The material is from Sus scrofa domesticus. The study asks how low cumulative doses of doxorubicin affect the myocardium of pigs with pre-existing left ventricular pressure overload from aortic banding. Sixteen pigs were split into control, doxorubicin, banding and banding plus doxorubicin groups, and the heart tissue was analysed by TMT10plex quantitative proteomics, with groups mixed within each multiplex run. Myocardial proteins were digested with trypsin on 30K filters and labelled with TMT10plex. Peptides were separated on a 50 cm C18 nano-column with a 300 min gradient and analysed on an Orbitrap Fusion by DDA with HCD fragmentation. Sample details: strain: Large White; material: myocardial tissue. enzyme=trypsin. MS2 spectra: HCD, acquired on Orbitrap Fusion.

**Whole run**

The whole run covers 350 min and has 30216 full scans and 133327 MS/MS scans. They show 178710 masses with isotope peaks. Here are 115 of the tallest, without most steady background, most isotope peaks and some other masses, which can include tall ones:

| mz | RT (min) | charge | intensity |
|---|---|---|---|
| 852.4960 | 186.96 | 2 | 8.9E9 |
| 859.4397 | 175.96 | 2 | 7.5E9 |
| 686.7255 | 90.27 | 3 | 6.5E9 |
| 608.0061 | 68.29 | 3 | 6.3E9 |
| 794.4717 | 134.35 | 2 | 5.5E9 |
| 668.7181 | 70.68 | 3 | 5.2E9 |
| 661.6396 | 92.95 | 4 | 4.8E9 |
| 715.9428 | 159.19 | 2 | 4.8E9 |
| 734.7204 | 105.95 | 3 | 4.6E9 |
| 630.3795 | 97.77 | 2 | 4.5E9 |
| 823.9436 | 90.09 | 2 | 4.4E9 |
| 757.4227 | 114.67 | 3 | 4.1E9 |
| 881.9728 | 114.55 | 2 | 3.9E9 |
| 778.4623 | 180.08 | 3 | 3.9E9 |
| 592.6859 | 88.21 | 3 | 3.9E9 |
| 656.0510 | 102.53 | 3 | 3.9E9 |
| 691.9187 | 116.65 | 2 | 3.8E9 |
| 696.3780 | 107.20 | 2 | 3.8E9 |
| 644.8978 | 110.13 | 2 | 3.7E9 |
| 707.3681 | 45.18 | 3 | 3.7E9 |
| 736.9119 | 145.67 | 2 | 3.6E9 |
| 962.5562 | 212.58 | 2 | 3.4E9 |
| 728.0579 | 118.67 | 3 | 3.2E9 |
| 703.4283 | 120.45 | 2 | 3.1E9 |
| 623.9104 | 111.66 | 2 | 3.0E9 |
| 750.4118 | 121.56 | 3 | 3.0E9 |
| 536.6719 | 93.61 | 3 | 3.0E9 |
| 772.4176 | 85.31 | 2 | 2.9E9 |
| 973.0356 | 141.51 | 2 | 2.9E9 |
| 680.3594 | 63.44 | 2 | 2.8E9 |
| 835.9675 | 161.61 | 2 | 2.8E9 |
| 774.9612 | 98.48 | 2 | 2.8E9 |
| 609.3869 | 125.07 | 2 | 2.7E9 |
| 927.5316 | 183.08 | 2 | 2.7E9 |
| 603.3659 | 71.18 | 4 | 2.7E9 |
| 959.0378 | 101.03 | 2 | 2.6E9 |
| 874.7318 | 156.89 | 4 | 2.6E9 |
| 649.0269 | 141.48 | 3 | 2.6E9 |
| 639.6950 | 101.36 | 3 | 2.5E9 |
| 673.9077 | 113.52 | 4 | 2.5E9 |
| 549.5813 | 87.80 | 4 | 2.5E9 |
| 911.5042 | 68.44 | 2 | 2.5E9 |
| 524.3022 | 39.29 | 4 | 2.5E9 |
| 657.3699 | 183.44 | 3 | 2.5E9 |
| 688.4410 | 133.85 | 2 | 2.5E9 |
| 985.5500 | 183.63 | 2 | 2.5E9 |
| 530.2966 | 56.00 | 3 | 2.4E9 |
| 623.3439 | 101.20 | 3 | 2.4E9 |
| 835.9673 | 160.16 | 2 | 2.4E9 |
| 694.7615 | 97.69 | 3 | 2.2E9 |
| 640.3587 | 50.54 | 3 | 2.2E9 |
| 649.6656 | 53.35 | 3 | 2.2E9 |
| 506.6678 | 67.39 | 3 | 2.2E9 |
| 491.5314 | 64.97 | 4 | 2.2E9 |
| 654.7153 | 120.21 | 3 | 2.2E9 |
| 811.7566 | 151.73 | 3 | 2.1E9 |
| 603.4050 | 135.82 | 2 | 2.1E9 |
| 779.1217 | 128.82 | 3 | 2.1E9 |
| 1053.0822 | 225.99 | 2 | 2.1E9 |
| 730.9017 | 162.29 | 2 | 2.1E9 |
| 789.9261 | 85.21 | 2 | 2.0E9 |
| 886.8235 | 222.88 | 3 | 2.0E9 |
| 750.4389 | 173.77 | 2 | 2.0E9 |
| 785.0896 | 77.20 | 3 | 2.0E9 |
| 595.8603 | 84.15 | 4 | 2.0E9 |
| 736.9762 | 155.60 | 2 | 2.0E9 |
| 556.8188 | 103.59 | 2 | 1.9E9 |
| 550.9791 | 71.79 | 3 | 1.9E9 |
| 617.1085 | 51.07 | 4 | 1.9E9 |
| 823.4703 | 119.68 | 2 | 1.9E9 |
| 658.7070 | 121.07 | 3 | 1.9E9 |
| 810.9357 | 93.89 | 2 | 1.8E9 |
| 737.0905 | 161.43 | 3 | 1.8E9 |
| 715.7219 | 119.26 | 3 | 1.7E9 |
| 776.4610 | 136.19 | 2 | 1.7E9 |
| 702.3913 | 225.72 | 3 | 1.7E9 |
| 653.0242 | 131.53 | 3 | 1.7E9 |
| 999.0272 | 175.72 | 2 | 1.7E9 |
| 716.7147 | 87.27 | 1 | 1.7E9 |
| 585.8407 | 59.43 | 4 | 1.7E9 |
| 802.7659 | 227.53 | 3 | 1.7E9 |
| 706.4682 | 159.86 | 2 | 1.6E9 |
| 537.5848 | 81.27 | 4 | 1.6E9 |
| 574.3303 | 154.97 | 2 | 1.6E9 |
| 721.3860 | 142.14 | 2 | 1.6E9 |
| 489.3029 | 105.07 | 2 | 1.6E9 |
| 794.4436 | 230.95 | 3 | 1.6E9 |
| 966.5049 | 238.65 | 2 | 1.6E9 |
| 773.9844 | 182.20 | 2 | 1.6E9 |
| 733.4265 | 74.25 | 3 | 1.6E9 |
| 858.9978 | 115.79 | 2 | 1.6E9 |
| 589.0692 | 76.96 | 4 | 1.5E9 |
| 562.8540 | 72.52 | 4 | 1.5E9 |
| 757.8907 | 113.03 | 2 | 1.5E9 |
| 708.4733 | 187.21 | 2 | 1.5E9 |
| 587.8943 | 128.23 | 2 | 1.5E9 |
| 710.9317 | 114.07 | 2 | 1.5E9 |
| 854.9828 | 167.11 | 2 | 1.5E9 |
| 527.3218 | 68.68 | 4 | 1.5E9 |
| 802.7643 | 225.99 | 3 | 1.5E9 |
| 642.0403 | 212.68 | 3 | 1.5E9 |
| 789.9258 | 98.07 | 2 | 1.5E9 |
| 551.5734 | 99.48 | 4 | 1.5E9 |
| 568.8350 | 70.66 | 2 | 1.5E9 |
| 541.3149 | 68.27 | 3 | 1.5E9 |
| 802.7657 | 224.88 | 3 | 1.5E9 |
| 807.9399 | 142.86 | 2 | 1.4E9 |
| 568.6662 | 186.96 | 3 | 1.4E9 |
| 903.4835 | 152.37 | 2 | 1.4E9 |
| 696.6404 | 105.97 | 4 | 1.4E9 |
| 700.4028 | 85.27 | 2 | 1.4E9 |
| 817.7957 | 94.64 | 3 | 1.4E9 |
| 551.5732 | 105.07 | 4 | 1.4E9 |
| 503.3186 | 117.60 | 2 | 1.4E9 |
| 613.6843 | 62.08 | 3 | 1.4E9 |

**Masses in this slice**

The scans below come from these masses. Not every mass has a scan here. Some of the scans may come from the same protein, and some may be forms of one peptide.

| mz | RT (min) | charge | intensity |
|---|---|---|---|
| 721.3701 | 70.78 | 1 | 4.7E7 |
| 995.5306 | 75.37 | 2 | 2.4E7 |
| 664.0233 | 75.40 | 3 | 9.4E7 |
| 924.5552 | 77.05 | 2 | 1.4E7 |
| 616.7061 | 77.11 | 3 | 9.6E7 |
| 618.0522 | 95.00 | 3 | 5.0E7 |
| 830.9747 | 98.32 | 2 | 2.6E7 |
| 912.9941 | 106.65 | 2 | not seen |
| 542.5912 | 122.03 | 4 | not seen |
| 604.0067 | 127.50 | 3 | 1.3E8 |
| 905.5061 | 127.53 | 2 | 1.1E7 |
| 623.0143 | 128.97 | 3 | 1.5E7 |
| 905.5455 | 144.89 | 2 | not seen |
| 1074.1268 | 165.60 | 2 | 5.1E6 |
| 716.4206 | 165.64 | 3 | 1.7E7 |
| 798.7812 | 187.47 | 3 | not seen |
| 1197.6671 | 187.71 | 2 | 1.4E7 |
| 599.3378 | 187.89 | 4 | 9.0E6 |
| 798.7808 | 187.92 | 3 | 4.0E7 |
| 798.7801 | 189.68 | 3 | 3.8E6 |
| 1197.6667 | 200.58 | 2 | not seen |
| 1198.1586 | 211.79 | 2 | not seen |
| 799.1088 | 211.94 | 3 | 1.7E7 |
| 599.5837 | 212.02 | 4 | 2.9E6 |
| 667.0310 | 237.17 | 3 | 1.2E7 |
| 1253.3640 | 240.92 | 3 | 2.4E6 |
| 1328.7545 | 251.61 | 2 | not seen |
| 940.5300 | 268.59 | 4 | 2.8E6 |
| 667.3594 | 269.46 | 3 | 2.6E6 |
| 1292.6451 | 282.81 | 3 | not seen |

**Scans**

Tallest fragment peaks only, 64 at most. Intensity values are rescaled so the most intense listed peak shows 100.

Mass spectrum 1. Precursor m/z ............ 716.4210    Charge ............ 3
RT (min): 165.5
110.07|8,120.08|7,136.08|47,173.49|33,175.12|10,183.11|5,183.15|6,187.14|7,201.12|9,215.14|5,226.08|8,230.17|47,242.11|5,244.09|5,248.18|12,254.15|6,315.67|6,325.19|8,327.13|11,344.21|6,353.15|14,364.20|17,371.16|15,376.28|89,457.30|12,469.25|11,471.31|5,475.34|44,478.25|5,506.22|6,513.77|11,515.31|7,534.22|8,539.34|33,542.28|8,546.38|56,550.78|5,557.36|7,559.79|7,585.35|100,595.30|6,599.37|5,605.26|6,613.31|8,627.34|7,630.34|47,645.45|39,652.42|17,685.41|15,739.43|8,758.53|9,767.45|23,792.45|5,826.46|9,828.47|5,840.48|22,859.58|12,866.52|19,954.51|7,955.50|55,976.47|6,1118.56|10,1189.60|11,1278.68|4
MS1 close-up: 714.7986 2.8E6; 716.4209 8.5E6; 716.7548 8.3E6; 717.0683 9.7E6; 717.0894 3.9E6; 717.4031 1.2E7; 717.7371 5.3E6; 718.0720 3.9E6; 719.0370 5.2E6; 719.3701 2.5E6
Annotation:
| m/z | ion |
|---|---|
| 136.08 | Y immonium |
| 183.11 | internal VT-H2O |
| 187.14 | internal TL-CO |
| 201.12 | internal VT |
| 215.14 | internal TL |
| 230.17 | intact tag |
| 242.11 | internal PGS |
| 344.21 | b(1) |
| 371.16 | internal PGSE |
| 376.28 | y(1) |
| 457.30 | b(2) |
| 471.31 | y(7)-NH3 2+ |
| 475.34 | y(2) |
| 534.22 | internal PGSEY |
| 546.38 | y(3) |
| 557.36 | a(3) |
| 585.35 | b(3) |
| 605.26 | internal PGSEYA |
| 645.45 | y(4) |
| 739.43 | b(5) |
| 758.53 | y(5) |
| 826.46 | b(6) |
| 859.58 | y(6) |
| 955.50 | b(7) |
| 1118.56 | b(8) |
| 1189.60 | b(9) |
Peptide matches: {"(+229.16)-NLQPGSEYAVTLVAVK(+229.16)": "99%"}

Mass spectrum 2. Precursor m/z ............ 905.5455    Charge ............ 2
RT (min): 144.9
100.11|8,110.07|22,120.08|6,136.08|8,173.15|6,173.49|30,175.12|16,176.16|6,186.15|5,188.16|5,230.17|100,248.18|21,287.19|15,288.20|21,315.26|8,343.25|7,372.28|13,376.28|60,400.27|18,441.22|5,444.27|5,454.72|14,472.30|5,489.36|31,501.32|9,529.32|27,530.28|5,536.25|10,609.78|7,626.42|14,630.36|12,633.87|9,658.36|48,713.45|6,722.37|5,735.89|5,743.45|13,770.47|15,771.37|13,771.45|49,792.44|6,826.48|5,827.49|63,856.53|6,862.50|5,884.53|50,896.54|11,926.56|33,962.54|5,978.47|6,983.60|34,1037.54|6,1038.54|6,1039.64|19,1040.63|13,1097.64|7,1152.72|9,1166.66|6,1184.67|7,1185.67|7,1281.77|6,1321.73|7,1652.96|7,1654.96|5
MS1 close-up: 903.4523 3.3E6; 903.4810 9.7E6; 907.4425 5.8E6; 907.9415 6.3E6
Annotation:
| m/z | ion |
|---|---|
| 110.07 | H immonium |
| 230.17 | intact tag |
| 287.19 | b(1) |
| 372.28 | a(2) |
| 376.28 | y(1) |
| 400.27 | b(2) |
| 489.36 | y(2) |
| 501.32 | a(3) |
| 529.32 | b(3) |
| 626.42 | y(3) |
| 630.36 | a(4) |
| 658.36 | b(4) |
| 713.45 | y(4) |
| 743.45 | a(5) |
| 770.47 | y(5) |
| 771.45 | b(5) |
| 827.49 | y(6) |
| 856.53 | a(6) |
| 884.53 | b(6) |
| 896.54 | parent-H2O 2+ |
| 926.56 | y(7) |
| 983.60 | b(7) |
| 1039.64 | y(8) |
| 1097.64 | b(9) |
| 1152.72 | y(9) |
| 1166.66 | b(10)-H2O |
| 1184.67 | b(10) |
| 1185.67 | b(10) M+1 |
| 1281.77 | y(10) |
| 1321.73 | b(11) |
Peptide matches: {"(+229.16)-GLEELLVGGSHLK(+229.16)": "99%"}

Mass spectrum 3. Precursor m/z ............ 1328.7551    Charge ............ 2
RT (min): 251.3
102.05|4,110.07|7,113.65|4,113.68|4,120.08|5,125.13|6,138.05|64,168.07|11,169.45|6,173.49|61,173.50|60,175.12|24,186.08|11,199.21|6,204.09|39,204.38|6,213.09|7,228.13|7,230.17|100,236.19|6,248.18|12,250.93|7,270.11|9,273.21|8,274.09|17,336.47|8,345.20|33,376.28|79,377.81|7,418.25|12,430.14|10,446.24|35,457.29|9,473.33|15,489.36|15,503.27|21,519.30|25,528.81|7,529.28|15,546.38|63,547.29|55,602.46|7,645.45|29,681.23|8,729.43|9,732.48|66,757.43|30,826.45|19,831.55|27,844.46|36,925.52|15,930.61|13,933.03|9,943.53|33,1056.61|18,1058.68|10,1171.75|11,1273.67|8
Annotation:
| m/z | ion |
|---|---|
| 213.09 | internal PD |
| 228.13 | internal QV |
| 230.17 | intact tag |
| 270.11 | internal GPD |
| 345.20 | b(1) |
| 376.28 | y(1) |
| 418.25 | a(2) |
| 430.14 | internal C(+57.02)GPD |
| 446.24 | b(2) |
| 489.36 | y(2) |
| 519.30 | a(3) |
| 529.28 | b(3)-H2O |
| 546.38 | y(3) |
| 547.29 | b(3) |
| 645.45 | y(4) |
| 729.43 | a(5) |
| 732.48 | y(5) |
| 757.43 | b(5) |
| 826.45 | b(6)-H2O |
| 831.55 | y(6) |
| 844.46 | b(6) |
| 925.52 | b(7)-H2O |
| 930.61 | y(7) |
| 943.53 | b(7) |
| 1056.61 | b(8) |
| 1058.68 | y(8) |
| 1171.75 | y(9) |
| 1273.67 | b(10) |
Peptide matches: {"(+229.16)-DTTPLSVLC(+57.02)GPDIQVVSVGIK(+229.16)": "99%"}

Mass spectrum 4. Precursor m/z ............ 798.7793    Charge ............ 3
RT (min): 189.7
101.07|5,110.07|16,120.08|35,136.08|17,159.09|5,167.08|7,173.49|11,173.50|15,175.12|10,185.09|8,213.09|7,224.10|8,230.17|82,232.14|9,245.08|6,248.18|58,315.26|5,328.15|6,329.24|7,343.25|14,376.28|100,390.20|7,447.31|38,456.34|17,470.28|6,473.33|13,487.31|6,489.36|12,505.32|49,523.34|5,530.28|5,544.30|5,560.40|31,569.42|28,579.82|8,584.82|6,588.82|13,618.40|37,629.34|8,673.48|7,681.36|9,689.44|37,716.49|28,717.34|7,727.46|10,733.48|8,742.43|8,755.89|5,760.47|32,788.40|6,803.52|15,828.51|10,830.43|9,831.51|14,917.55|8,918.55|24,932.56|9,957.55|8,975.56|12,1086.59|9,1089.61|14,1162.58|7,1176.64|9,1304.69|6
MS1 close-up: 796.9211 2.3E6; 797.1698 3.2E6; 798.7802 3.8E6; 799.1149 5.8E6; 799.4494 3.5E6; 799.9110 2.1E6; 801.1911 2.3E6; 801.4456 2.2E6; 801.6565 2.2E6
Annotation:
| m/z | ion |
|---|---|
| 101.07 | Q immonium |
| 120.08 | F immonium |
| 230.17 | intact tag |
| 315.26 | a(1) |
| 343.25 | b(1) |
| 376.28 | y(1) |
| 456.34 | b(2) |
| 487.31 | y(2)-H2O |
| 505.32 | y(2) |
| 569.42 | b(3) |
| 618.40 | y(3) |
| 689.44 | y(4) |
| 716.49 | b(4) |
| 760.47 | y(5) |
| 803.52 | b(5) |
| 831.51 | y(6) |
| 918.55 | b(6) |
| 932.56 | y(7) |
| 957.55 | b(7)-H2O |
| 975.56 | b(7) |
| 1089.61 | b(8) |
| 1176.64 | b(9) |
| 1304.69 | b(10) |
Peptide matches: {"(+229.16)-LLLFSDGNSQGTTAAAIEK(+229.16)": "99%"}

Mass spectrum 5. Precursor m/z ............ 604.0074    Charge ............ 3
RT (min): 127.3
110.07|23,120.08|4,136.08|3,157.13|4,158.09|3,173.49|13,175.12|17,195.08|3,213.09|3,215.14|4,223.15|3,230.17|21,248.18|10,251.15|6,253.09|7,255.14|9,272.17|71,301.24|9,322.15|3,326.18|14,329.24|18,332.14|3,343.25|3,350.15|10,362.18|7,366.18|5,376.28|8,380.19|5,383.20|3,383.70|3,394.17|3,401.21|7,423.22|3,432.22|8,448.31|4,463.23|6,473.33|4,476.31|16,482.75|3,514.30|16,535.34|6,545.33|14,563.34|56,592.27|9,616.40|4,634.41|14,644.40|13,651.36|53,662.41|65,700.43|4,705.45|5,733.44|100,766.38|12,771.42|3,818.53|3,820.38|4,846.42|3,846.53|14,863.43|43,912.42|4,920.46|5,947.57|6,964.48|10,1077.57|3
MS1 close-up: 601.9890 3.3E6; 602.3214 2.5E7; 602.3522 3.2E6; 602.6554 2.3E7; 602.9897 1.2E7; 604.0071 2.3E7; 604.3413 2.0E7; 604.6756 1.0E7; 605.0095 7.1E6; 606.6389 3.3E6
Annotation:
| m/z | ion |
|---|---|
| 110.07 | H immonium |
| 120.08 | F immonium |
| 158.09 | y(1)-NH3 |
| 175.12 | y(1) |
| 213.09 | internal PD |
| 215.14 | internal IT |
| 223.15 | internal HL-CO |
| 230.17 | intact tag |
| 251.15 | internal HL |
| 253.09 | internal DH |
| 255.14 | y(2)-NH3 |
| 272.17 | y(2) |
| 301.24 | a(1) |
| 326.18 | y(5) 2+ |
| 329.24 | b(1) |
| 350.15 | internal PDH |
| 362.18 | internal HLE-H2O |
| 366.18 | internal DHL |
| 380.19 | internal HLE |
| 383.20 | y(3)-H2O |
| 383.70 | y(6) 2+ |
| 401.21 | y(3) |
| 423.22 | y(7)-H2O 2+ |
| 432.22 | y(7) 2+ |
| 448.31 | a(2) |
| 463.23 | internal PDHL |
| 476.31 | b(2) |
| 482.75 | y(8) 2+ |
| 514.30 | y(4) |
| 535.34 | a(3) |
| 545.33 | b(3)-H2O |
| 563.34 | b(3) |
| 592.27 | internal PDHLE |
| 634.41 | a(4) |
| 644.40 | b(4)-H2O |
| 651.36 | y(5) |
| 662.41 | b(4) |
| 705.45 | a(5) |
| 733.44 | b(5) |
| 766.38 | y(6) |
| 818.53 | a(6) |
| 846.42 | y(7)-NH3 |
| 846.53 | b(6) |
| 863.43 | y(7) |
| 947.57 | b(7) |
| 964.48 | y(8) |
| 1077.57 | y(9) |
Peptide matches: {"(+229.16)-VFSVAITPDHLEPR": "99%"}

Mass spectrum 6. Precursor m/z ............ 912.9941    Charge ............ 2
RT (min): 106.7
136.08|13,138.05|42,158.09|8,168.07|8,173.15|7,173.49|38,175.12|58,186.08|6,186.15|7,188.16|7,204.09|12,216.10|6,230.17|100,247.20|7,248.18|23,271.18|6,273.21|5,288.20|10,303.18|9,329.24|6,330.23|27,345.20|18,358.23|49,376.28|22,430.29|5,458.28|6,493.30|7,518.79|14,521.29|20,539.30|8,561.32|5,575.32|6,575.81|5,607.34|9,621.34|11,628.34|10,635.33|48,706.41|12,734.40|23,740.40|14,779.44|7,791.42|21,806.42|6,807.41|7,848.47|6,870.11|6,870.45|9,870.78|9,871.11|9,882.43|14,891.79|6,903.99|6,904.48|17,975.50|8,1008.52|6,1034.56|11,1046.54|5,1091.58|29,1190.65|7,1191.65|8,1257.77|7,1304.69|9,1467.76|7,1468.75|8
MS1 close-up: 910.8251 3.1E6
Annotation:
| m/z | ion |
|---|---|
| 136.08 | Y immonium |
| 158.09 | y(1)-NH3 |
| 175.12 | y(1) |
| 216.10 | internal SQ |
| 230.17 | intact tag |
| 271.18 | y(2)-NH3 |
| 288.20 | y(2) |
| 330.23 | a(1) |
| 358.23 | b(1) |
| 493.30 | a(2) |
| 521.29 | b(2) |
| 607.34 | a(3) |
| 635.33 | b(3) |
| 706.41 | a(4) |
| 734.40 | b(4) |
| 779.44 | y(6) |
| 791.42 | b(5) |
| 903.99 | parent-H2O 2+ |
| 904.48 | parent-NH3 2+ |
| 975.50 | b(7) |
| 1034.56 | y(9) |
| 1046.54 | b(8) |
| 1091.58 | y(10) |
| 1190.65 | y(11) |
| 1191.65 | y(11) M+1 |
| 1304.69 | y(12) |
| 1467.76 | y(13) |
Peptide matches: {"(+229.16)-QYNVGPSASQYLLR": "99%"}

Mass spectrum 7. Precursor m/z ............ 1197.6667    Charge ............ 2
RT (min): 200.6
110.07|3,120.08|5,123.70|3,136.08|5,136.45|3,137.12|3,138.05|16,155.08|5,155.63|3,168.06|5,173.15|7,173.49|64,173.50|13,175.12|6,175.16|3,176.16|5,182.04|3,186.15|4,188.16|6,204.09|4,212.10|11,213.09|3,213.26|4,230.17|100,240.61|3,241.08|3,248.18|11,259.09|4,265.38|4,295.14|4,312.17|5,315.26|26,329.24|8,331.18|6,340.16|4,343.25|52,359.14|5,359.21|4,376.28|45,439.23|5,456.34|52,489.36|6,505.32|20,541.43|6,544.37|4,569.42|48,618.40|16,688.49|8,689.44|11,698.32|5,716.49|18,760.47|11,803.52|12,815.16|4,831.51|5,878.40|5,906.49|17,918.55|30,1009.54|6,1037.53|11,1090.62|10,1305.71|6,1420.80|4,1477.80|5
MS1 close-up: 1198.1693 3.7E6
Same neutral mass as scan 4, in a different charge state, but 11 min later. Recurring here: that scan's b(5), b(6), y(1), y(2), y(3), y(4), y(5) and y(6).
Annotation:
| m/z | ion |
|---|---|
| 120.08 | F immonium |
| 230.17 | intact tag |
| 315.26 | a(1) |
| 343.25 | b(1) |
| 376.28 | y(1) |
| 456.34 | b(2) |
| 505.32 | y(2) |
| 541.43 | a(3) |
| 569.42 | b(3) |
| 618.40 | y(3) |
| 688.49 | a(4) |
| 689.44 | y(4) |
| 716.49 | b(4) |
| 760.47 | y(5) |
| 803.52 | b(5) |
| 831.51 | y(6) |
| 918.55 | b(6) |
| 1090.62 | y(9) |
Peptide matches: {"(+229.16)-LLLFSDGNSQGTTAAAIEK(+229.16)": "99%"}

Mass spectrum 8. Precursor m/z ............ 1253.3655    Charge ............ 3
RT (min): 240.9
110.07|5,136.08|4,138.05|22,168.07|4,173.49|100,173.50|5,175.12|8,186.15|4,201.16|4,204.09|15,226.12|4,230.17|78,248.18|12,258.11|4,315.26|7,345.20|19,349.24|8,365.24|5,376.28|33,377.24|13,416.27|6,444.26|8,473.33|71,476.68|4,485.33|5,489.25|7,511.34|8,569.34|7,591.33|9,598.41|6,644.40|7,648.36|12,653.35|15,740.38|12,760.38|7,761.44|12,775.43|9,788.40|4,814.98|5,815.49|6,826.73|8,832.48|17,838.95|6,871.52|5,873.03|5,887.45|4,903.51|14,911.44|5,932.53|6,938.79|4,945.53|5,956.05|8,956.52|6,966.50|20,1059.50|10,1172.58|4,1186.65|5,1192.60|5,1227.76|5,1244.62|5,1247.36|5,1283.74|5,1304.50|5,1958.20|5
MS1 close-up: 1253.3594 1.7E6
Annotation:
| m/z | ion |
|---|---|
| 230.17 | intact tag |
| 345.20 | b(1) |
| 376.28 | y(1) |
| 416.27 | a(2) |
| 444.26 | b(2) |
| 591.33 | b(3) |
| 648.36 | b(4) |
| 761.44 | b(5) |
| 832.48 | b(6) |
| 903.51 | b(7) |
| 956.05 | y(16) 2+ |
| 1192.60 | b(10) |
| 1247.36 | parent-NH3 3+ |
Peptide matches: {"(+229.16)-DVFGLAASSDQLNVISC(+57.02)QGLVTPGRPGISLVK(+229.16) as its M+1 isotope": "85%"}

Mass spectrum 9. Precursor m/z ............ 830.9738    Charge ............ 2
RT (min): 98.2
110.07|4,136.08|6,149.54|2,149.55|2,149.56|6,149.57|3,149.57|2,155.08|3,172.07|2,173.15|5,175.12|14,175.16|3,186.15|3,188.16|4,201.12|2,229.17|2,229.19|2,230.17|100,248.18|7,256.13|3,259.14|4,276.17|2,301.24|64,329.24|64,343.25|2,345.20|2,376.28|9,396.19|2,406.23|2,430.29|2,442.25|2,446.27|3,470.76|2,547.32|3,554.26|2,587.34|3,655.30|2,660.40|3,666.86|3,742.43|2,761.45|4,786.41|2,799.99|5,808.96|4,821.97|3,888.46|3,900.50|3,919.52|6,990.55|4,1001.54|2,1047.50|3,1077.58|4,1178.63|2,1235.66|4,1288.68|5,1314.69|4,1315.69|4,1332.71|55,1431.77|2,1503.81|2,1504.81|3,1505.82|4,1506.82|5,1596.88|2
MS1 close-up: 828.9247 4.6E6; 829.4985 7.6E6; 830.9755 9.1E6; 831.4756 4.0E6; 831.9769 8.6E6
Annotation:
| m/z | ion |
|---|---|
| 155.08 | internal PG |
| 175.12 | y(1) |
| 230.17 | intact tag |
| 256.13 | internal PGT |
| 259.14 | y(2)-NH3 |
| 276.17 | y(2) |
| 301.24 | a(1) |
| 329.24 | b(1) |
| 446.27 | y(4) |
| 547.32 | y(5) |
| 660.40 | y(6) |
| 666.86 | y(14) 2+ |
| 742.43 | b(6) |
| 761.45 | y(7) |
| 821.97 | parent-H2O 2+ |
| 900.50 | b(8) |
| 919.52 | y(9) |
| 990.55 | y(10) |
| 1001.54 | b(9) |
| 1077.58 | y(11) |
| 1178.63 | y(12) |
| 1235.66 | y(13) |
| 1314.69 | y(14)-H2O |
| 1315.69 | y(14)-NH3 |
| 1332.71 | y(14) |
Peptide matches: {"(+229.16)-VPGTSASATLTGLTR": "99%"}

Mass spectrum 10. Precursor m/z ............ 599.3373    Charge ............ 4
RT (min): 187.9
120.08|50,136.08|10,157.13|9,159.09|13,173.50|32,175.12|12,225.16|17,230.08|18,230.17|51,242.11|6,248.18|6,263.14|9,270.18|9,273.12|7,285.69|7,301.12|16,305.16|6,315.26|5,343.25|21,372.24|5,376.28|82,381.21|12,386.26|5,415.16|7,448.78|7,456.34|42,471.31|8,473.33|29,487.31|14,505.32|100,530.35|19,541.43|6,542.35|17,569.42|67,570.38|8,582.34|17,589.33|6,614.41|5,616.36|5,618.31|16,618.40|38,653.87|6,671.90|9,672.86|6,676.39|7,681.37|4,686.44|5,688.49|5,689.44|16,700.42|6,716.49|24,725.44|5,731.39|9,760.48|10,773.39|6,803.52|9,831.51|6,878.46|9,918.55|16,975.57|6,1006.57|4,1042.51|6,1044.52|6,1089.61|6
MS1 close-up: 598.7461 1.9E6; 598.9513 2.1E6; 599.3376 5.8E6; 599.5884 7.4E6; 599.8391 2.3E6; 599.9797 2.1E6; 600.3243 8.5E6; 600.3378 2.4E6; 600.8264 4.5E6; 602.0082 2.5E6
Same neutral mass as scan 7, at another charge, but 13 min earlier. Shared peaks include scan 7's b(5), b(6), y(1), y(2), y(3), y(4), y(5) and y(6).
Annotation:
| m/z | ion |
|---|---|
| 120.08 | F immonium |
| 230.17 | intact tag |
| 273.12 | internal SQG |
| 315.26 | a(1) |
| 343.25 | b(1) |
| 376.28 | y(1) |
| 456.34 | b(2) |
| 487.31 | y(2)-H2O |
| 505.32 | y(2) |
| 541.43 | a(3) |
| 569.42 | b(3) |
| 618.40 | y(3) |
| 688.49 | a(4) |
| 689.44 | y(4) |
| 716.49 | b(4) |
| 760.48 | y(5) |
| 803.52 | b(5) |
| 831.51 | y(6) |
| 918.55 | b(6) |
| 975.57 | b(7) |
| 1089.61 | b(8) |
Peptide matches: {"(+229.16)-LLLFSDGNSQGTTAAAIEK(+229.16)": "99%"}
Probably mixed in: (+229.16)-SWDIFFR, 2+, precursor 600.33. Ions: y(1) 175.12, y(4) 582.34, b(3) 618.31, b(4) 731.39, b(5) 878.46

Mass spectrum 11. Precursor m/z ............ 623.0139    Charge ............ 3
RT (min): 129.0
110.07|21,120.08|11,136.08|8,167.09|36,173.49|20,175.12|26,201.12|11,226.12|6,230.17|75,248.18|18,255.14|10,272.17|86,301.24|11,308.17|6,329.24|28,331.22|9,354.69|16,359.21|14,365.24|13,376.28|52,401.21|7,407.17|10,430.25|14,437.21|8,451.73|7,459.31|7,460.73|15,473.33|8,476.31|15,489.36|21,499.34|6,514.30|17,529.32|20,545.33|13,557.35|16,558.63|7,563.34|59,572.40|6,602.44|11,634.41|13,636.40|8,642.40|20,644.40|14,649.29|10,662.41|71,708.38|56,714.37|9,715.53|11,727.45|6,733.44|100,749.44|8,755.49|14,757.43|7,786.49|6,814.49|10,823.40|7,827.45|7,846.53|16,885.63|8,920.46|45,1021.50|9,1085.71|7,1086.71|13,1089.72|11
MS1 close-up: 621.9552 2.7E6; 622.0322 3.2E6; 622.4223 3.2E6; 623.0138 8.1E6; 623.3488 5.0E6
Against scan 5, this peptide measures about 57.02 Da heavier. Recurring here: that scan's b(3), b(4), b(5), b(6), y(1), y(2), y(3) and y(4). Shifted by that mass, divided by the ion's charge: that scan's y(5) to 708.38, y(5) 2+ to 354.69, y(6) to 823.40, y(7) to 920.46, y(7) 2+ to 460.73.
Annotation:
| m/z | ion |
|---|---|
| 110.07 | H immonium |
| 120.08 | F immonium |
| 175.12 | y(1) |
| 230.17 | intact tag |
| 255.14 | y(2)-NH3 |
| 272.17 | y(2) |
| 301.24 | a(1) |
| 308.17 | internal H(+57.02)L |
| 329.24 | b(1) |
| 354.69 | y(5) 2+ |
| 401.21 | y(3) |
| 407.17 | internal PDH(+57.02) |
| 437.21 | internal H(+57.02)LE |
| 451.73 | y(7)-H2O 2+ |
| 460.73 | y(7) 2+ |
| 476.31 | b(2) |
| 514.30 | y(4) |
| 545.33 | b(3)-H2O |
| 563.34 | b(3) |
| 634.41 | a(4) |
| 644.40 | b(4)-H2O |
| 649.29 | internal PDH(+57.02)LE |
| 662.41 | b(4) |
| 708.38 | y(5) |
| 733.44 | b(5) |
| 823.40 | y(6) |
| 846.53 | b(6) |
| 920.46 | y(7) |
| 1021.50 | y(8) |
Peptide matches: {"(+229.16)-VFSVAITPDH(+57.02)LEPR": "90%"}

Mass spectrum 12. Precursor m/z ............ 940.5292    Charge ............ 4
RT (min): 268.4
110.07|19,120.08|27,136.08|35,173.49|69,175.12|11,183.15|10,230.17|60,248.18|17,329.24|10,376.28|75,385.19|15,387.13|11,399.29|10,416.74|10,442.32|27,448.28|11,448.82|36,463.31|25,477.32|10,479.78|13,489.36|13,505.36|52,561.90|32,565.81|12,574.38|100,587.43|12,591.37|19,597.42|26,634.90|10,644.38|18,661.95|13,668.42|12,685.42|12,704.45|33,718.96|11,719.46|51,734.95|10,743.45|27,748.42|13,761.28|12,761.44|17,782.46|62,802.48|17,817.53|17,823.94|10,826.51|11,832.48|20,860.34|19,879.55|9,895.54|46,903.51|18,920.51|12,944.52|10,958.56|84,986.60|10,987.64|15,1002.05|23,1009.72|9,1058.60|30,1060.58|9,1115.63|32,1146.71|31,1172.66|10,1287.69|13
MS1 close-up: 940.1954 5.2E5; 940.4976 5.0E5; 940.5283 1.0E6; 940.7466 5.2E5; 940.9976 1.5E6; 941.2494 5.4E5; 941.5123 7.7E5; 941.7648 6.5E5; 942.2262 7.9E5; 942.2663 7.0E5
Annotation:
| m/z | ion |
|---|---|
| 120.08 | F immonium |
| 230.17 | intact tag |
| 376.28 | y(1) |
| 463.31 | y(7)-NH3 2+ |
| 668.42 | y(11)-H2O 2+ |
| 761.44 | b(5) |
| 832.48 | b(6) |
| 903.51 | b(7) |
Peptide matches: {"(+229.16)-DVFGLAASSDQLNVISC(+57.02)QGLVTPGRPGISLVK(+229.16) as its M+2 isotope": "55%"}

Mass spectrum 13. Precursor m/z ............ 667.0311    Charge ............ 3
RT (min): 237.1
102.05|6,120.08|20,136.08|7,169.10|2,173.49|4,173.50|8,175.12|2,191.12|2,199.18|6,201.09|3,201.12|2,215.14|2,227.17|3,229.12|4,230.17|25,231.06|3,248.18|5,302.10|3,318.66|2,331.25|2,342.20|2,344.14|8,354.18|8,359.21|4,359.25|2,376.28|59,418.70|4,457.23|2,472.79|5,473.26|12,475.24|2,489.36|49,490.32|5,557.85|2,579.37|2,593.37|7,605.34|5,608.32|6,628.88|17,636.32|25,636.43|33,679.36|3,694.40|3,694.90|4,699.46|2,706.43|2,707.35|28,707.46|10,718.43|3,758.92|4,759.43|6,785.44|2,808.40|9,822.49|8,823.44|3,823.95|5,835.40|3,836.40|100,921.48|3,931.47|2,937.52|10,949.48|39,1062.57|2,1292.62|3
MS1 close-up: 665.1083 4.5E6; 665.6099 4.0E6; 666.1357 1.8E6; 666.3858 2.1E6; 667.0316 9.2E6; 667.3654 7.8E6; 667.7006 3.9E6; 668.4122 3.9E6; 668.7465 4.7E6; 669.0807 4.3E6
Annotation:
| m/z | ion |
|---|---|
| 102.05 | E immonium |
| 120.08 | F immonium |
| 136.08 | Y immonium |
| 199.18 | internal LL-CO |
| 201.09 | internal AE |
| 201.12 | internal LD-CO |
| 227.17 | internal LL |
| 229.12 | internal LD |
| 230.17 | intact tag |
| 231.06 | internal DD |
| 302.10 | internal DDA |
| 342.20 | internal LLD |
| 344.14 | internal LDD |
| 359.21 | b(1) |
| 359.25 | y(1)-NH3 |
| 376.28 | y(1) |
| 457.23 | internal LLDD |
| 473.26 | b(2) |
| 489.36 | y(2) |
| 608.32 | a(3) |
| 636.32 | b(3) |
| 636.43 | y(3) |
| 679.36 | a(4) |
| 707.35 | b(4) |
| 707.46 | y(4) |
| 808.40 | a(5) |
| 822.49 | y(5) |
| 836.40 | b(5) |
| 921.48 | a(6) |
| 931.47 | b(6)-H2O |
| 937.52 | y(6) |
| 949.48 | b(6) |
| 1062.57 | b(7) |
| 1292.62 | b(9) |
Peptide matches: {"(+229.16)-ENYAELLDDAFLK(+229.16)": "99%"}

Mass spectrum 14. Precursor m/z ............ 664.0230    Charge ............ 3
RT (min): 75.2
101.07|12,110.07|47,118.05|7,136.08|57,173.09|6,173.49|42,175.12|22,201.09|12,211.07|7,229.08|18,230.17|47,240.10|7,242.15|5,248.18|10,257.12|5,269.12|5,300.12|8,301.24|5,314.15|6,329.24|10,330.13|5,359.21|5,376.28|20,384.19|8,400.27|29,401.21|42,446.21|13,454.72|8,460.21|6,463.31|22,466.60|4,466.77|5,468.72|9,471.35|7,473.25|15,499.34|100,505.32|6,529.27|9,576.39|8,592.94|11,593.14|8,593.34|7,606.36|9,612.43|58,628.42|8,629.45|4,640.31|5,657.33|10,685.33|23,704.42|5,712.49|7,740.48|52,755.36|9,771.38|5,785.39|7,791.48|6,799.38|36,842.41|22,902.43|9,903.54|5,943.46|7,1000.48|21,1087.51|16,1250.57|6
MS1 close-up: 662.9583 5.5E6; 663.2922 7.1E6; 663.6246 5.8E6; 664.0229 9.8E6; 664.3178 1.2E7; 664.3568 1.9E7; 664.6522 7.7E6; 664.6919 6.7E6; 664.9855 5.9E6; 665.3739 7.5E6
Annotation:
| m/z | ion |
|---|---|
| 101.07 | Q immonium |
| 136.08 | Y immonium |
| 175.12 | y(1) |
| 230.17 | intact tag |
| 242.15 | internal LQ |
| 257.12 | internal QQ |
| 301.24 | a(1) |
| 314.15 | internal GQQ |
| 329.24 | b(1) |
| 384.19 | y(3)-NH3 |
| 400.27 | b(2) |
| 401.21 | y(3) |
| 471.35 | a(3) |
| 499.34 | b(3) |
| 529.27 | y(4) |
| 612.43 | b(4) |
| 640.31 | y(5)-NH3 |
| 657.33 | y(5) |
| 712.49 | a(5) |
| 740.48 | b(5) |
| 785.39 | y(6) |
| 842.41 | y(7) |
| 943.46 | y(8) |
| 1000.48 | y(9) |
| 1087.51 | y(10) |
| 1250.57 | y(11) |
Peptide matches: {"(+229.16)-VAVLQYSGTGQQQPER": "99%"}

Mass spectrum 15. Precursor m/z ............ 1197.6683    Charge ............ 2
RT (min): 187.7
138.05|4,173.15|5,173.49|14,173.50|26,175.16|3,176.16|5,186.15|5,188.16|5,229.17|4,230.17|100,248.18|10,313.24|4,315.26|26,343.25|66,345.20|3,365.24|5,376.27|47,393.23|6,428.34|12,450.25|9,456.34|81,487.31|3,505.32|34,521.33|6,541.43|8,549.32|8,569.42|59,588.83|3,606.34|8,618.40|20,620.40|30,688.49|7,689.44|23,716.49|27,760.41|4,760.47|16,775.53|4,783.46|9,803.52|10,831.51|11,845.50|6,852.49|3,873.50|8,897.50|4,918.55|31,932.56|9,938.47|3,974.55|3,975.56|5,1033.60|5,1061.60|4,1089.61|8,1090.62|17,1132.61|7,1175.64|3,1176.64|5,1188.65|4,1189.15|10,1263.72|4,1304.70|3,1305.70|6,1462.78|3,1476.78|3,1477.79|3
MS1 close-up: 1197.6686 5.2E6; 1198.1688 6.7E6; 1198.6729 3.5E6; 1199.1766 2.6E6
The same neutral mass as scan 10, at another charge and at about the same time. The peaks in common include scan 10's b(7), b(8), y(1), y(2), y(3), y(4), y(5) and y(6).
Annotation:
| m/z | ion |
|---|---|
| 230.17 | intact tag |
| 315.26 | a(1) |
| 343.25 | b(1) |
| 376.27 | y(1) |
| 428.34 | a(2) |
| 456.34 | b(2) |
| 487.31 | y(2)-H2O |
| 505.32 | y(2) |
| 541.43 | a(3) |
| 569.42 | b(3) |
| 618.40 | y(3) |
| 688.49 | a(4) |
| 689.44 | y(4) |
| 716.49 | b(4) |
| 760.47 | y(5) |
| 775.53 | a(5) |
| 803.52 | b(5) |
| 831.51 | y(6) |
| 918.55 | b(6) |
| 932.56 | y(7) |
| 975.56 | b(7) |
| 1033.60 | y(8) |
| 1089.61 | b(8) |
| 1090.62 | y(9) |
| 1176.64 | b(9) |
| 1188.65 | parent-H2O 2+ |
| 1189.15 | parent-NH3 2+ |
| 1304.70 | b(10) |
| 1305.70 | y(11) |
| 1462.78 | b(12) |
| 1476.78 | y(13) |
| 1477.79 | y(13) M+1 |
Peptide matches: {"(+229.16)-LLLFSDGNSQGTTAAAIEK(+229.16)": "99%"}
Probably mixed in: (+229.16)-YGVGPGITSAPVVANYPFK(+229.16), 2+, precursor 1198.17. Ions: b(2) 450.25, b(3) 549.32, b(4) 606.34, y(3) 620.40, b(6) 760.41, y(4) 783.46, b(7) 873.50, y(5) 897.50, b(8) 974.55, b(10) 1132.61, y(9) 1263.72

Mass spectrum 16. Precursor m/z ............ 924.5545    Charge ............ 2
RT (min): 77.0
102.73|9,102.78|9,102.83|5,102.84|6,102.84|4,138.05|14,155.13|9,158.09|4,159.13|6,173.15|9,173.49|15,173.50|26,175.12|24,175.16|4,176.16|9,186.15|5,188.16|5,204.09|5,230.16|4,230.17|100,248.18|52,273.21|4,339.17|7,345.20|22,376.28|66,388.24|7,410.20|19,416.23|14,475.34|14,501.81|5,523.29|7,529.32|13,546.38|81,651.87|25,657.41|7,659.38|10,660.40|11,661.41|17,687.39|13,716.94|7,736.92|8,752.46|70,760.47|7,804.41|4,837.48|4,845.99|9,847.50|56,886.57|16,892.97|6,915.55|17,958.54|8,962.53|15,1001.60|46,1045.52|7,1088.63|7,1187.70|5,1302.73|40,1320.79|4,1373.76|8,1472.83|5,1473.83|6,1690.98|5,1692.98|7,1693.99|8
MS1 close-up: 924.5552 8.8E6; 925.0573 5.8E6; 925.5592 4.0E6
Annotation:
| m/z | ion |
|---|---|
| 230.17 | intact tag |
| 345.20 | b(1) |
| 376.28 | y(1) |
| 388.24 | a(2) |
| 416.23 | b(2) |
| 475.34 | y(2) |
| 529.32 | b(3) |
| 546.38 | y(3) |
| 651.87 | b(8) 2+ |
| 657.41 | internal ALK(+229.16)D |
| 660.40 | y(8) 2+ |
| 661.41 | y(4) |
| 687.39 | b(9) 2+ |
| 716.94 | y(9) 2+ |
| 736.92 | b(10) 2+ |
| 752.46 | y(10) 2+ |
| 760.47 | y(5) |
| 847.50 | y(6) |
| 886.57 | b(4) |
| 915.55 | parent-H2O 2+ |
| 962.53 | y(7) |
| 1001.60 | b(5) |
| 1088.63 | b(6) |
| 1187.70 | b(7) |
| 1302.73 | b(8) |
| 1373.76 | b(9) |
| 1472.83 | b(10) |
| 1473.83 | b(10) M+1 |
Peptide matches: {"(+229.16)-DALK(+229.16)DSVDAVK(+229.16)": "99%"}

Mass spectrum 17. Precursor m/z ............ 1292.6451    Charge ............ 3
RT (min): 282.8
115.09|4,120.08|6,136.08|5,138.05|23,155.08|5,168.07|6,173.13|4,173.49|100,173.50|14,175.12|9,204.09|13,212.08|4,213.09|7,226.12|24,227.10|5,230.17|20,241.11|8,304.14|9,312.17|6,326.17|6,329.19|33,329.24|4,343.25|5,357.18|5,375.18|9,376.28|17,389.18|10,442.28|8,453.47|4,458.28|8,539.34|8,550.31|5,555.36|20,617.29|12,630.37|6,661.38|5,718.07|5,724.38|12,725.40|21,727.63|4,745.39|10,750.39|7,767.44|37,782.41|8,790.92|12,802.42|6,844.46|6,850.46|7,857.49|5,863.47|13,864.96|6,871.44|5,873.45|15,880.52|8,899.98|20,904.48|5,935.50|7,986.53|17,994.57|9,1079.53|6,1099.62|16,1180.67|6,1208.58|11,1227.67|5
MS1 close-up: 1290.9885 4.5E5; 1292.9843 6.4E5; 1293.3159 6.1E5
Annotation:
| m/z | ion |
|---|---|
| 136.08 | Y immonium |
| 175.12 | y(1) |
| 230.17 | intact tag |
| 312.17 | y(3)-NH3 |
| 326.17 | internal DLP |
| 329.19 | y(3) |
| 329.24 | b(1) |
| 357.18 | internal PSTA |
| 389.18 | internal PQY |
| 442.28 | y(4) |
| 458.28 | b(2) |
| 555.36 | y(5) |
| 617.29 | internal PQYLD |
| 750.39 | b(4) |
| 767.44 | y(7) |
| 863.47 | b(5) |
| 880.52 | y(8) |
| 994.57 | y(9) |
| 1079.53 | b(7) |
| 1180.67 | y(11) |
| 1208.58 | b(8) |
Peptide matches: {"(+229.16)-VEYELSEEGDEPQYLDLPSTATSVNIPDLLPGR": "90%"}

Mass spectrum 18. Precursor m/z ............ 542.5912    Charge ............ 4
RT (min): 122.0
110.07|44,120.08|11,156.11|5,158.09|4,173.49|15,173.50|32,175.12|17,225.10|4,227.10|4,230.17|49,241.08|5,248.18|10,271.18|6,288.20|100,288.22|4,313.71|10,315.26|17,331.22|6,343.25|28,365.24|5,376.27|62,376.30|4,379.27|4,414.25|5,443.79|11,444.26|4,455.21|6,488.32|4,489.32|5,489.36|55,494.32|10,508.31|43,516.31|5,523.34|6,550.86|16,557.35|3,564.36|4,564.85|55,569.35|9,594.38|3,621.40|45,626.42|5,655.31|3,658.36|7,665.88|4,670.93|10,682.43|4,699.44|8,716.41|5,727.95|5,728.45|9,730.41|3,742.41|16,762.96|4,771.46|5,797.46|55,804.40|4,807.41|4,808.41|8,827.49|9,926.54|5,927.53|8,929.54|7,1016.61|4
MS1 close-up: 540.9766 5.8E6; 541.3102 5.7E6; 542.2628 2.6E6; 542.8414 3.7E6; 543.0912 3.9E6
Relative to scan 2, the neutral mass is about 357.26 Da heavier. Shared peaks include scan 2's y(1), y(2), y(3) and y(6).
Annotation:
| m/z | ion |
|---|---|
| 110.07 | H immonium |
| 225.10 | internal SH |
| 230.17 | intact tag |
| 313.71 | y(3) 2+ |
| 376.27 | y(1) |
| 379.27 | b(3) 2+ |
| 414.25 | y(6) 2+ |
| 443.79 | b(4) 2+ |
| 489.36 | y(2) |
| 508.31 | b(5) 2+ |
| 564.85 | b(6) 2+ |
| 621.40 | b(7) 2+ |
| 626.42 | y(3) |
| 670.93 | b(8) 2+ |
| 699.44 | b(9) 2+ |
| 727.95 | b(10) 2+ |
| 771.46 | b(11) 2+ |
| 827.49 | y(6) |
Peptide matches: {"(+229.16)-K(+229.16)GLEELLVGGSHLK(+229.16)": "99%"}

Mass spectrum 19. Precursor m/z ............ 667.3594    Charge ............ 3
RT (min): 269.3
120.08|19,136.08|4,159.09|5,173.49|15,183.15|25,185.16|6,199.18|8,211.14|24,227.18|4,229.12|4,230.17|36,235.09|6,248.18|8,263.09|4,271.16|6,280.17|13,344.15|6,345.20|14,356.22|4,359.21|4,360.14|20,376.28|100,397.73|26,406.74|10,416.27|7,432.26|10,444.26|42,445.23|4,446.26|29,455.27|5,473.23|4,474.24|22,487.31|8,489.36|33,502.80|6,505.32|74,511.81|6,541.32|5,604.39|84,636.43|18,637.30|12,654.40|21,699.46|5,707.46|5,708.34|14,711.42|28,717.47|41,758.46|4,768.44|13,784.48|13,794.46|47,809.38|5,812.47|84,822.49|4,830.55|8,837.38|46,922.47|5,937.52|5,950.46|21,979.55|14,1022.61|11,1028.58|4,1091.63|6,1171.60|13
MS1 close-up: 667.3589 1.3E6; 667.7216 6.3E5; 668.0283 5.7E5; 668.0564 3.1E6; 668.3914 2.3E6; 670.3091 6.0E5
Compared with scan 13, the neutral mass is about 0.98 Da heavier. Recurring here: that scan's b(1), y(1), y(2), y(3), y(4), y(5) and y(6). Moved by the same mass: that scan's b(2) to 474.24, b(3) to 637.30, b(4) to 708.34, b(5) to 837.38, b(6) to 950.46.
Annotation:
| m/z | ion |
|---|---|
| 120.08 | F immonium |
| 136.08 | Y immonium |
| 230.17 | intact tag |
| 344.15 | internal LDD |
| 356.22 | internal ELL |
| 359.21 | b(1) |
| 376.28 | y(1) |
| 474.24 | b(2) |
| 489.36 | y(2) |
| 636.43 | y(3) |
| 637.30 | b(3) |
| 707.46 | y(4) |
| 708.34 | b(4) |
| 809.38 | a(5) |
| 822.49 | y(5) |
| 837.38 | b(5) |
| 922.47 | a(6) |
| 937.52 | y(6) |
| 950.46 | b(6) |
Peptide matches: {"(+229.16)-EN(+0.98)YAELLDDAFLK(+229.16)": "99%"}

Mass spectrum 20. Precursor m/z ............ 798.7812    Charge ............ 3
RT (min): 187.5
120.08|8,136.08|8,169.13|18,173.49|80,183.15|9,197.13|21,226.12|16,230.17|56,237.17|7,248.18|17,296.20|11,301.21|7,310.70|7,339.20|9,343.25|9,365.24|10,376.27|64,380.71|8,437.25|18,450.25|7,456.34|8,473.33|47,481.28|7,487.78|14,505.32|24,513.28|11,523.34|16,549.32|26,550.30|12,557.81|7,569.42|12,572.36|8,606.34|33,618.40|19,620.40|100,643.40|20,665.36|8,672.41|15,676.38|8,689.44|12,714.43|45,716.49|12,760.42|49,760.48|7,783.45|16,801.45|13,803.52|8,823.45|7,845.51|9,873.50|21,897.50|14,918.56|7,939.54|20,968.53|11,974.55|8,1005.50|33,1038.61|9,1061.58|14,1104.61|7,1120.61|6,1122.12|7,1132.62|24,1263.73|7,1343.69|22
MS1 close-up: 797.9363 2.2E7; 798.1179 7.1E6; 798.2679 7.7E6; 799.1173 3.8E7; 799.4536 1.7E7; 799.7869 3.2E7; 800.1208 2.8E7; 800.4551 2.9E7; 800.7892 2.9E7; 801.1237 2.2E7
The same neutral mass as scan 15, at another charge and at about the same time. Recurring here: scan 15's b(4), b(5), b(6), y(1), y(2), y(3), y(4) and y(5).
Annotation:
| m/z | ion |
|---|---|
| 120.08 | F immonium |
| 230.17 | intact tag |
| 343.25 | b(1) |
| 376.27 | y(1) |
| 456.34 | b(2) |
| 505.32 | y(2) |
| 569.42 | b(3) |
| 618.40 | y(3) |
| 672.41 | y(4)-NH3 |
| 689.44 | y(4) |
| 716.49 | b(4) |
| 760.48 | y(5) |
| 803.52 | b(5) |
| 918.56 | b(6) |
Peptide matches: {"(+229.16)-LLLFSDGNSQGTTAAAIEK(+229.16)": "99%"}
Probably mixed in: (+229.16)-YGVGPGITSAPVVANYPFK(+229.16), 3+, precursor 799.12. Ions: b(2) 450.25, y(2) 523.34, b(3) 549.32, b(4) 606.34, y(3) 620.40, b(6) 760.42, y(4) 783.45, b(7) 873.50, y(5) 897.50, y(6) 968.53, b(8) 974.55, b(9) 1061.58, b(10) 1132.62, y(9) 1263.73

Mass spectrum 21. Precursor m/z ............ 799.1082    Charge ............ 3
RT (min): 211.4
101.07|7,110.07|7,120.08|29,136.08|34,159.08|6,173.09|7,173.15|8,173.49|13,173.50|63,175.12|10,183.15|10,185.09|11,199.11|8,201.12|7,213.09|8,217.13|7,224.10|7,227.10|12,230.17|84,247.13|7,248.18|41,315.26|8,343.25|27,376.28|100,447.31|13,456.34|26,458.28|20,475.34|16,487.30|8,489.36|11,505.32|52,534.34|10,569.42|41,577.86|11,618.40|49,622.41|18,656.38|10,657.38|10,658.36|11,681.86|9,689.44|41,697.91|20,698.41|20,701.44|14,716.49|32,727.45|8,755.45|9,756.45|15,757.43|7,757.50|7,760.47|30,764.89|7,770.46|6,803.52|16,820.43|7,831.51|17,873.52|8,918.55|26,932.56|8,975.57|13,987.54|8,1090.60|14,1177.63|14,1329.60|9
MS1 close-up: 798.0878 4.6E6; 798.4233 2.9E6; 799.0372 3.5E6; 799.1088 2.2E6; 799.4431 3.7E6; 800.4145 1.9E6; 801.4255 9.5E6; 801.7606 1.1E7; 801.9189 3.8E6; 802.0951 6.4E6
Relative to scan 15, the neutral mass is about 0.98 Da heavier. The peaks in common include that scan's b(7), y(1), y(2), y(3), y(4), y(5), y(6) and y(7). Shifted by that mass: scan 15's b(8) to 1090.60, b(9) to 1177.63.
Annotation:
| m/z | ion |
|---|---|
| 101.07 | Q immonium |
| 120.08 | F immonium |
| 159.08 | internal GT |
| 173.09 | internal TA |
| 230.17 | intact tag |
| 315.26 | a(1) |
| 343.25 | b(1) |
| 376.28 | y(1) |
| 456.34 | b(2) |
| 487.30 | y(2)-H2O |
| 505.32 | y(2) |
| 569.42 | b(3) |
| 618.40 | y(3) |
| 689.44 | y(4) |
| 716.49 | b(4) |
| 760.47 | y(5) |
| 803.52 | b(5) |
| 831.51 | y(6) |
| 918.55 | b(6) |
| 932.56 | y(7) |
| 975.57 | b(7) |
| 1090.60 | b(8) |
| 1177.63 | b(9) |
Peptide matches: {"(+229.16)-LLLFSDGN(+0.98)SQGTTAAAIEK(+229.16)": "99%"}

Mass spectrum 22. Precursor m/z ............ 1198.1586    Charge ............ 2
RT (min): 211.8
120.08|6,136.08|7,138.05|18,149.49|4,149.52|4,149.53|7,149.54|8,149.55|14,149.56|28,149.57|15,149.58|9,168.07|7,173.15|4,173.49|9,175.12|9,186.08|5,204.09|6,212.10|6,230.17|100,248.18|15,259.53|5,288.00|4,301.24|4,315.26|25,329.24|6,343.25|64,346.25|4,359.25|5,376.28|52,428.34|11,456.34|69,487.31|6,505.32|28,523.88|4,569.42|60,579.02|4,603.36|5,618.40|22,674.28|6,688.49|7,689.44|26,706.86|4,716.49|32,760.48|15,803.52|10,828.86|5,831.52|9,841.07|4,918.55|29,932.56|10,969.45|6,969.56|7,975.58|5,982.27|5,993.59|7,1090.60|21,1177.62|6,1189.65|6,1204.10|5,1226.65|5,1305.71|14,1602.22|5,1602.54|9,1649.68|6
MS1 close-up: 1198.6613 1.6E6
Same neutral mass as scan 21, in a different charge state and at about the same time. Recurring here: that scan's b(9), y(1), y(2), y(3), y(4), y(5), y(6) and y(7).
Annotation:
| m/z | ion |
|---|---|
| 120.08 | F immonium |
| 230.17 | intact tag |
| 315.26 | a(1) |
| 343.25 | b(1) |
| 359.25 | y(1)-NH3 |
| 376.28 | y(1) |
| 428.34 | a(2) |
| 456.34 | b(2) |
| 487.31 | y(2)-H2O |
| 505.32 | y(2) |
| 569.42 | b(3) |
| 618.40 | y(3) |
| 688.49 | a(4) |
| 689.44 | y(4) |
| 716.49 | b(4) |
| 760.48 | y(5) |
| 803.52 | b(5) |
| 831.52 | y(6) |
| 918.55 | b(6) |
| 932.56 | y(7) |
| 975.58 | b(7) |
| 1090.60 | b(8) |
| 1177.62 | b(9) |
| 1189.65 | parent-NH3 2+ |
Peptide matches: {"(+229.16)-LLLFSDGN(+0.98)SQGTTAAAIEK(+229.16)": "99%"}

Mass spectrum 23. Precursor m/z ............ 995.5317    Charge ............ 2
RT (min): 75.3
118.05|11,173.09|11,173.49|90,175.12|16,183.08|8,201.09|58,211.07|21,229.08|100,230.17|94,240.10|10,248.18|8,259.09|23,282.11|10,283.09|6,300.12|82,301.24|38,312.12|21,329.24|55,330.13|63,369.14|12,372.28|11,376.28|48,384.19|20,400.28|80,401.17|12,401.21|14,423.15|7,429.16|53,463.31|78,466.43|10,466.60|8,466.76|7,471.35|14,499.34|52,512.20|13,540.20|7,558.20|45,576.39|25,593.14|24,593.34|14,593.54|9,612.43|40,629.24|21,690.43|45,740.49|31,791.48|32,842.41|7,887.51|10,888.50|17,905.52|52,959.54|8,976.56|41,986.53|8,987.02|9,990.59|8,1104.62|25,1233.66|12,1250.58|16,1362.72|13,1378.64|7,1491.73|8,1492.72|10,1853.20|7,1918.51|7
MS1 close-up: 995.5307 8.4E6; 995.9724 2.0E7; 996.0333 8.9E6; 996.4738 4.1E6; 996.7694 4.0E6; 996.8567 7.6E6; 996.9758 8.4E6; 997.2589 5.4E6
Same neutral mass as scan 14, at another charge and at about the same time. Shared peaks include that scan's b(2), b(3), b(4), b(5), y(1), y(3), y(7) and y(11).
Annotation:
| m/z | ion |
|---|---|
| 175.12 | y(1) |
| 230.17 | intact tag |
| 301.24 | a(1) |
| 329.24 | b(1) |
| 372.28 | a(2) |
| 384.19 | y(3)-NH3 |
| 400.28 | b(2) |
| 401.21 | y(3) |
| 471.35 | a(3) |
| 499.34 | b(3) |
| 612.43 | b(4) |
| 740.49 | b(5) |
| 842.41 | y(7) |
| 986.53 | parent-H2O 2+ |
| 987.02 | parent-NH3 2+ |
| 990.59 | b(7) |
| 1250.58 | y(11) |
| 1378.64 | y(12) |
| 1491.73 | y(13) |
Peptide matches: {"(+229.16)-VAVLQYSGTGQQQPER": "99%"}

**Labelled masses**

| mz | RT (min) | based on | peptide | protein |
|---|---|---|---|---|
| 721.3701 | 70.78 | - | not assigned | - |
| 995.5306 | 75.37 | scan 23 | (+229.16)-VAVLQYSGTGQQQPER | Collagen alpha-1(VI) chain (A0A480QX91) |
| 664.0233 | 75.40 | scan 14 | (+229.16)-VAVLQYSGTGQQQPER | Collagen alpha-1(VI) chain (A0A480QX91) |
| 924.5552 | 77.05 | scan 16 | (+229.16)-DALK(+229.16)DSVDAVK(+229.16) | Collagen alpha-1(VI) chain (A0A480QX91) |
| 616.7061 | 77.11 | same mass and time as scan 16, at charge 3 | (+229.16)-DALK(+229.16)DSVDAVK(+229.16) | Collagen alpha-1(VI) chain (A0A480QX91) |
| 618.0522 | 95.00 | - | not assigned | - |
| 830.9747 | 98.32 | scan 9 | (+229.16)-VPGTSASATLTGLTR | FN1 |
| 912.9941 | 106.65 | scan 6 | (+229.16)-QYNVGPSASQYLLR | FN1 |
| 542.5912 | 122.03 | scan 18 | (+229.16)-K(+229.16)GLEELLVGGSHLK(+229.16) | Collagen alpha-1(VI) chain (A0A480QX91) |
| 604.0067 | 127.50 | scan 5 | (+229.16)-VFSVAITPDHLEPR | Collagen alpha-1(VI) chain (A0A480QX91) |
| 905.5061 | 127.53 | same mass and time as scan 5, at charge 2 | (+229.16)-VFSVAITPDHLEPR | Collagen alpha-1(VI) chain (A0A480QX91) |
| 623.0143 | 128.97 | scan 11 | (+229.16)-VFSVAITPDH(+57.02)LEPR | Collagen alpha-1(VI) chain (A0A480QX91) |
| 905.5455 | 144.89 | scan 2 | (+229.16)-GLEELLVGGSHLK(+229.16) | Collagen alpha-1(VI) chain (A0A480QX91) |
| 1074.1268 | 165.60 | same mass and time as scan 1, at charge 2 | (+229.16)-NLQPGSEYAVTLVAVK(+229.16) | FN1 |
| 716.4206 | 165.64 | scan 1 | (+229.16)-NLQPGSEYAVTLVAVK(+229.16) | FN1 |
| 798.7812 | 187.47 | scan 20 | (+229.16)-LLLFSDGNSQGTTAAAIEK(+229.16) | Collagen alpha-1(VI) chain (A0A480QX91) |
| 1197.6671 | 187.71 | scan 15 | (+229.16)-LLLFSDGNSQGTTAAAIEK(+229.16) | Collagen alpha-1(VI) chain (A0A480QX91) |
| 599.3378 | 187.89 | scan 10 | (+229.16)-LLLFSDGNSQGTTAAAIEK(+229.16) | Collagen alpha-1(VI) chain (A0A480QX91) |
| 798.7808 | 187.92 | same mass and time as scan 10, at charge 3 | (+229.16)-LLLFSDGNSQGTTAAAIEK(+229.16) | Collagen alpha-1(VI) chain (A0A480QX91) |
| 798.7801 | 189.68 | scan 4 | (+229.16)-LLLFSDGNSQGTTAAAIEK(+229.16) | Collagen alpha-1(VI) chain (A0A480QX91) |
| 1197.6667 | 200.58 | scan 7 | (+229.16)-LLLFSDGNSQGTTAAAIEK(+229.16) | Collagen alpha-1(VI) chain (A0A480QX91) |
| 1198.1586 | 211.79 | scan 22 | (+229.16)-LLLFSDGN(+0.98)SQGTTAAAIEK(+229.16) | Collagen alpha-1(VI) chain (A0A480QX91) |
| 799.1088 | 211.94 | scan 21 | (+229.16)-LLLFSDGN(+0.98)SQGTTAAAIEK(+229.16) | Collagen alpha-1(VI) chain (A0A480QX91) |
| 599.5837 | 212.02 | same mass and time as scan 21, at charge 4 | (+229.16)-LLLFSDGN(+0.98)SQGTTAAAIEK(+229.16) | Collagen alpha-1(VI) chain (A0A480QX91) |
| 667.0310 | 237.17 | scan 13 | (+229.16)-ENYAELLDDAFLK(+229.16) | Collagen alpha-1(VI) chain (A0A480QX91) |
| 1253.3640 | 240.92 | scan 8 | (+229.16)-DVFGLAASSDQLNVISC(+57.02)QGLVTPGRPGISLVK(+229.16) as its M+1 isotope | Collagen alpha-1(VI) chain (A0A480QX91) |
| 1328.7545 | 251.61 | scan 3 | (+229.16)-DTTPLSVLC(+57.02)GPDIQVVSVGIK(+229.16) | Collagen alpha-1(VI) chain (A0A480QX91) |
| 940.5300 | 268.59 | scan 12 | (+229.16)-DVFGLAASSDQLNVISC(+57.02)QGLVTPGRPGISLVK(+229.16) as its M+2 isotope (uncertain) | Collagen alpha-1(VI) chain (A0A480QX91), if the peptide is right |
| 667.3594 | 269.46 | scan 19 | (+229.16)-EN(+0.98)YAELLDDAFLK(+229.16) | Collagen alpha-1(VI) chain (A0A480QX91) |
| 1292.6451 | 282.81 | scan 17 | (+229.16)-VEYELSEEGDEPQYLDLPSTATSVNIPDLLPGR | FN1 |

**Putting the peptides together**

- Scans 1, 6, 9 and 17: 4 peptides of Fibronectin (FN1, A0A8D1VDG8). These scans cover residues 753-785, 1042-1071 and 2242-2256 of its 2478 residues.
- Scans 2, 3, 4, 5, 7, 8, 10, 11, 13, 14, 15, 16, 18, 19, 20, 21, 22 and 23: 9 peptides of Collagen alpha-1(VI) chain (A0A480QX91). These scans cover residues 111-121, 135-148, 186-199, 859-924, 994-1009 and 1060-1078 of its 1149 residues. Scan 12 may belong here too.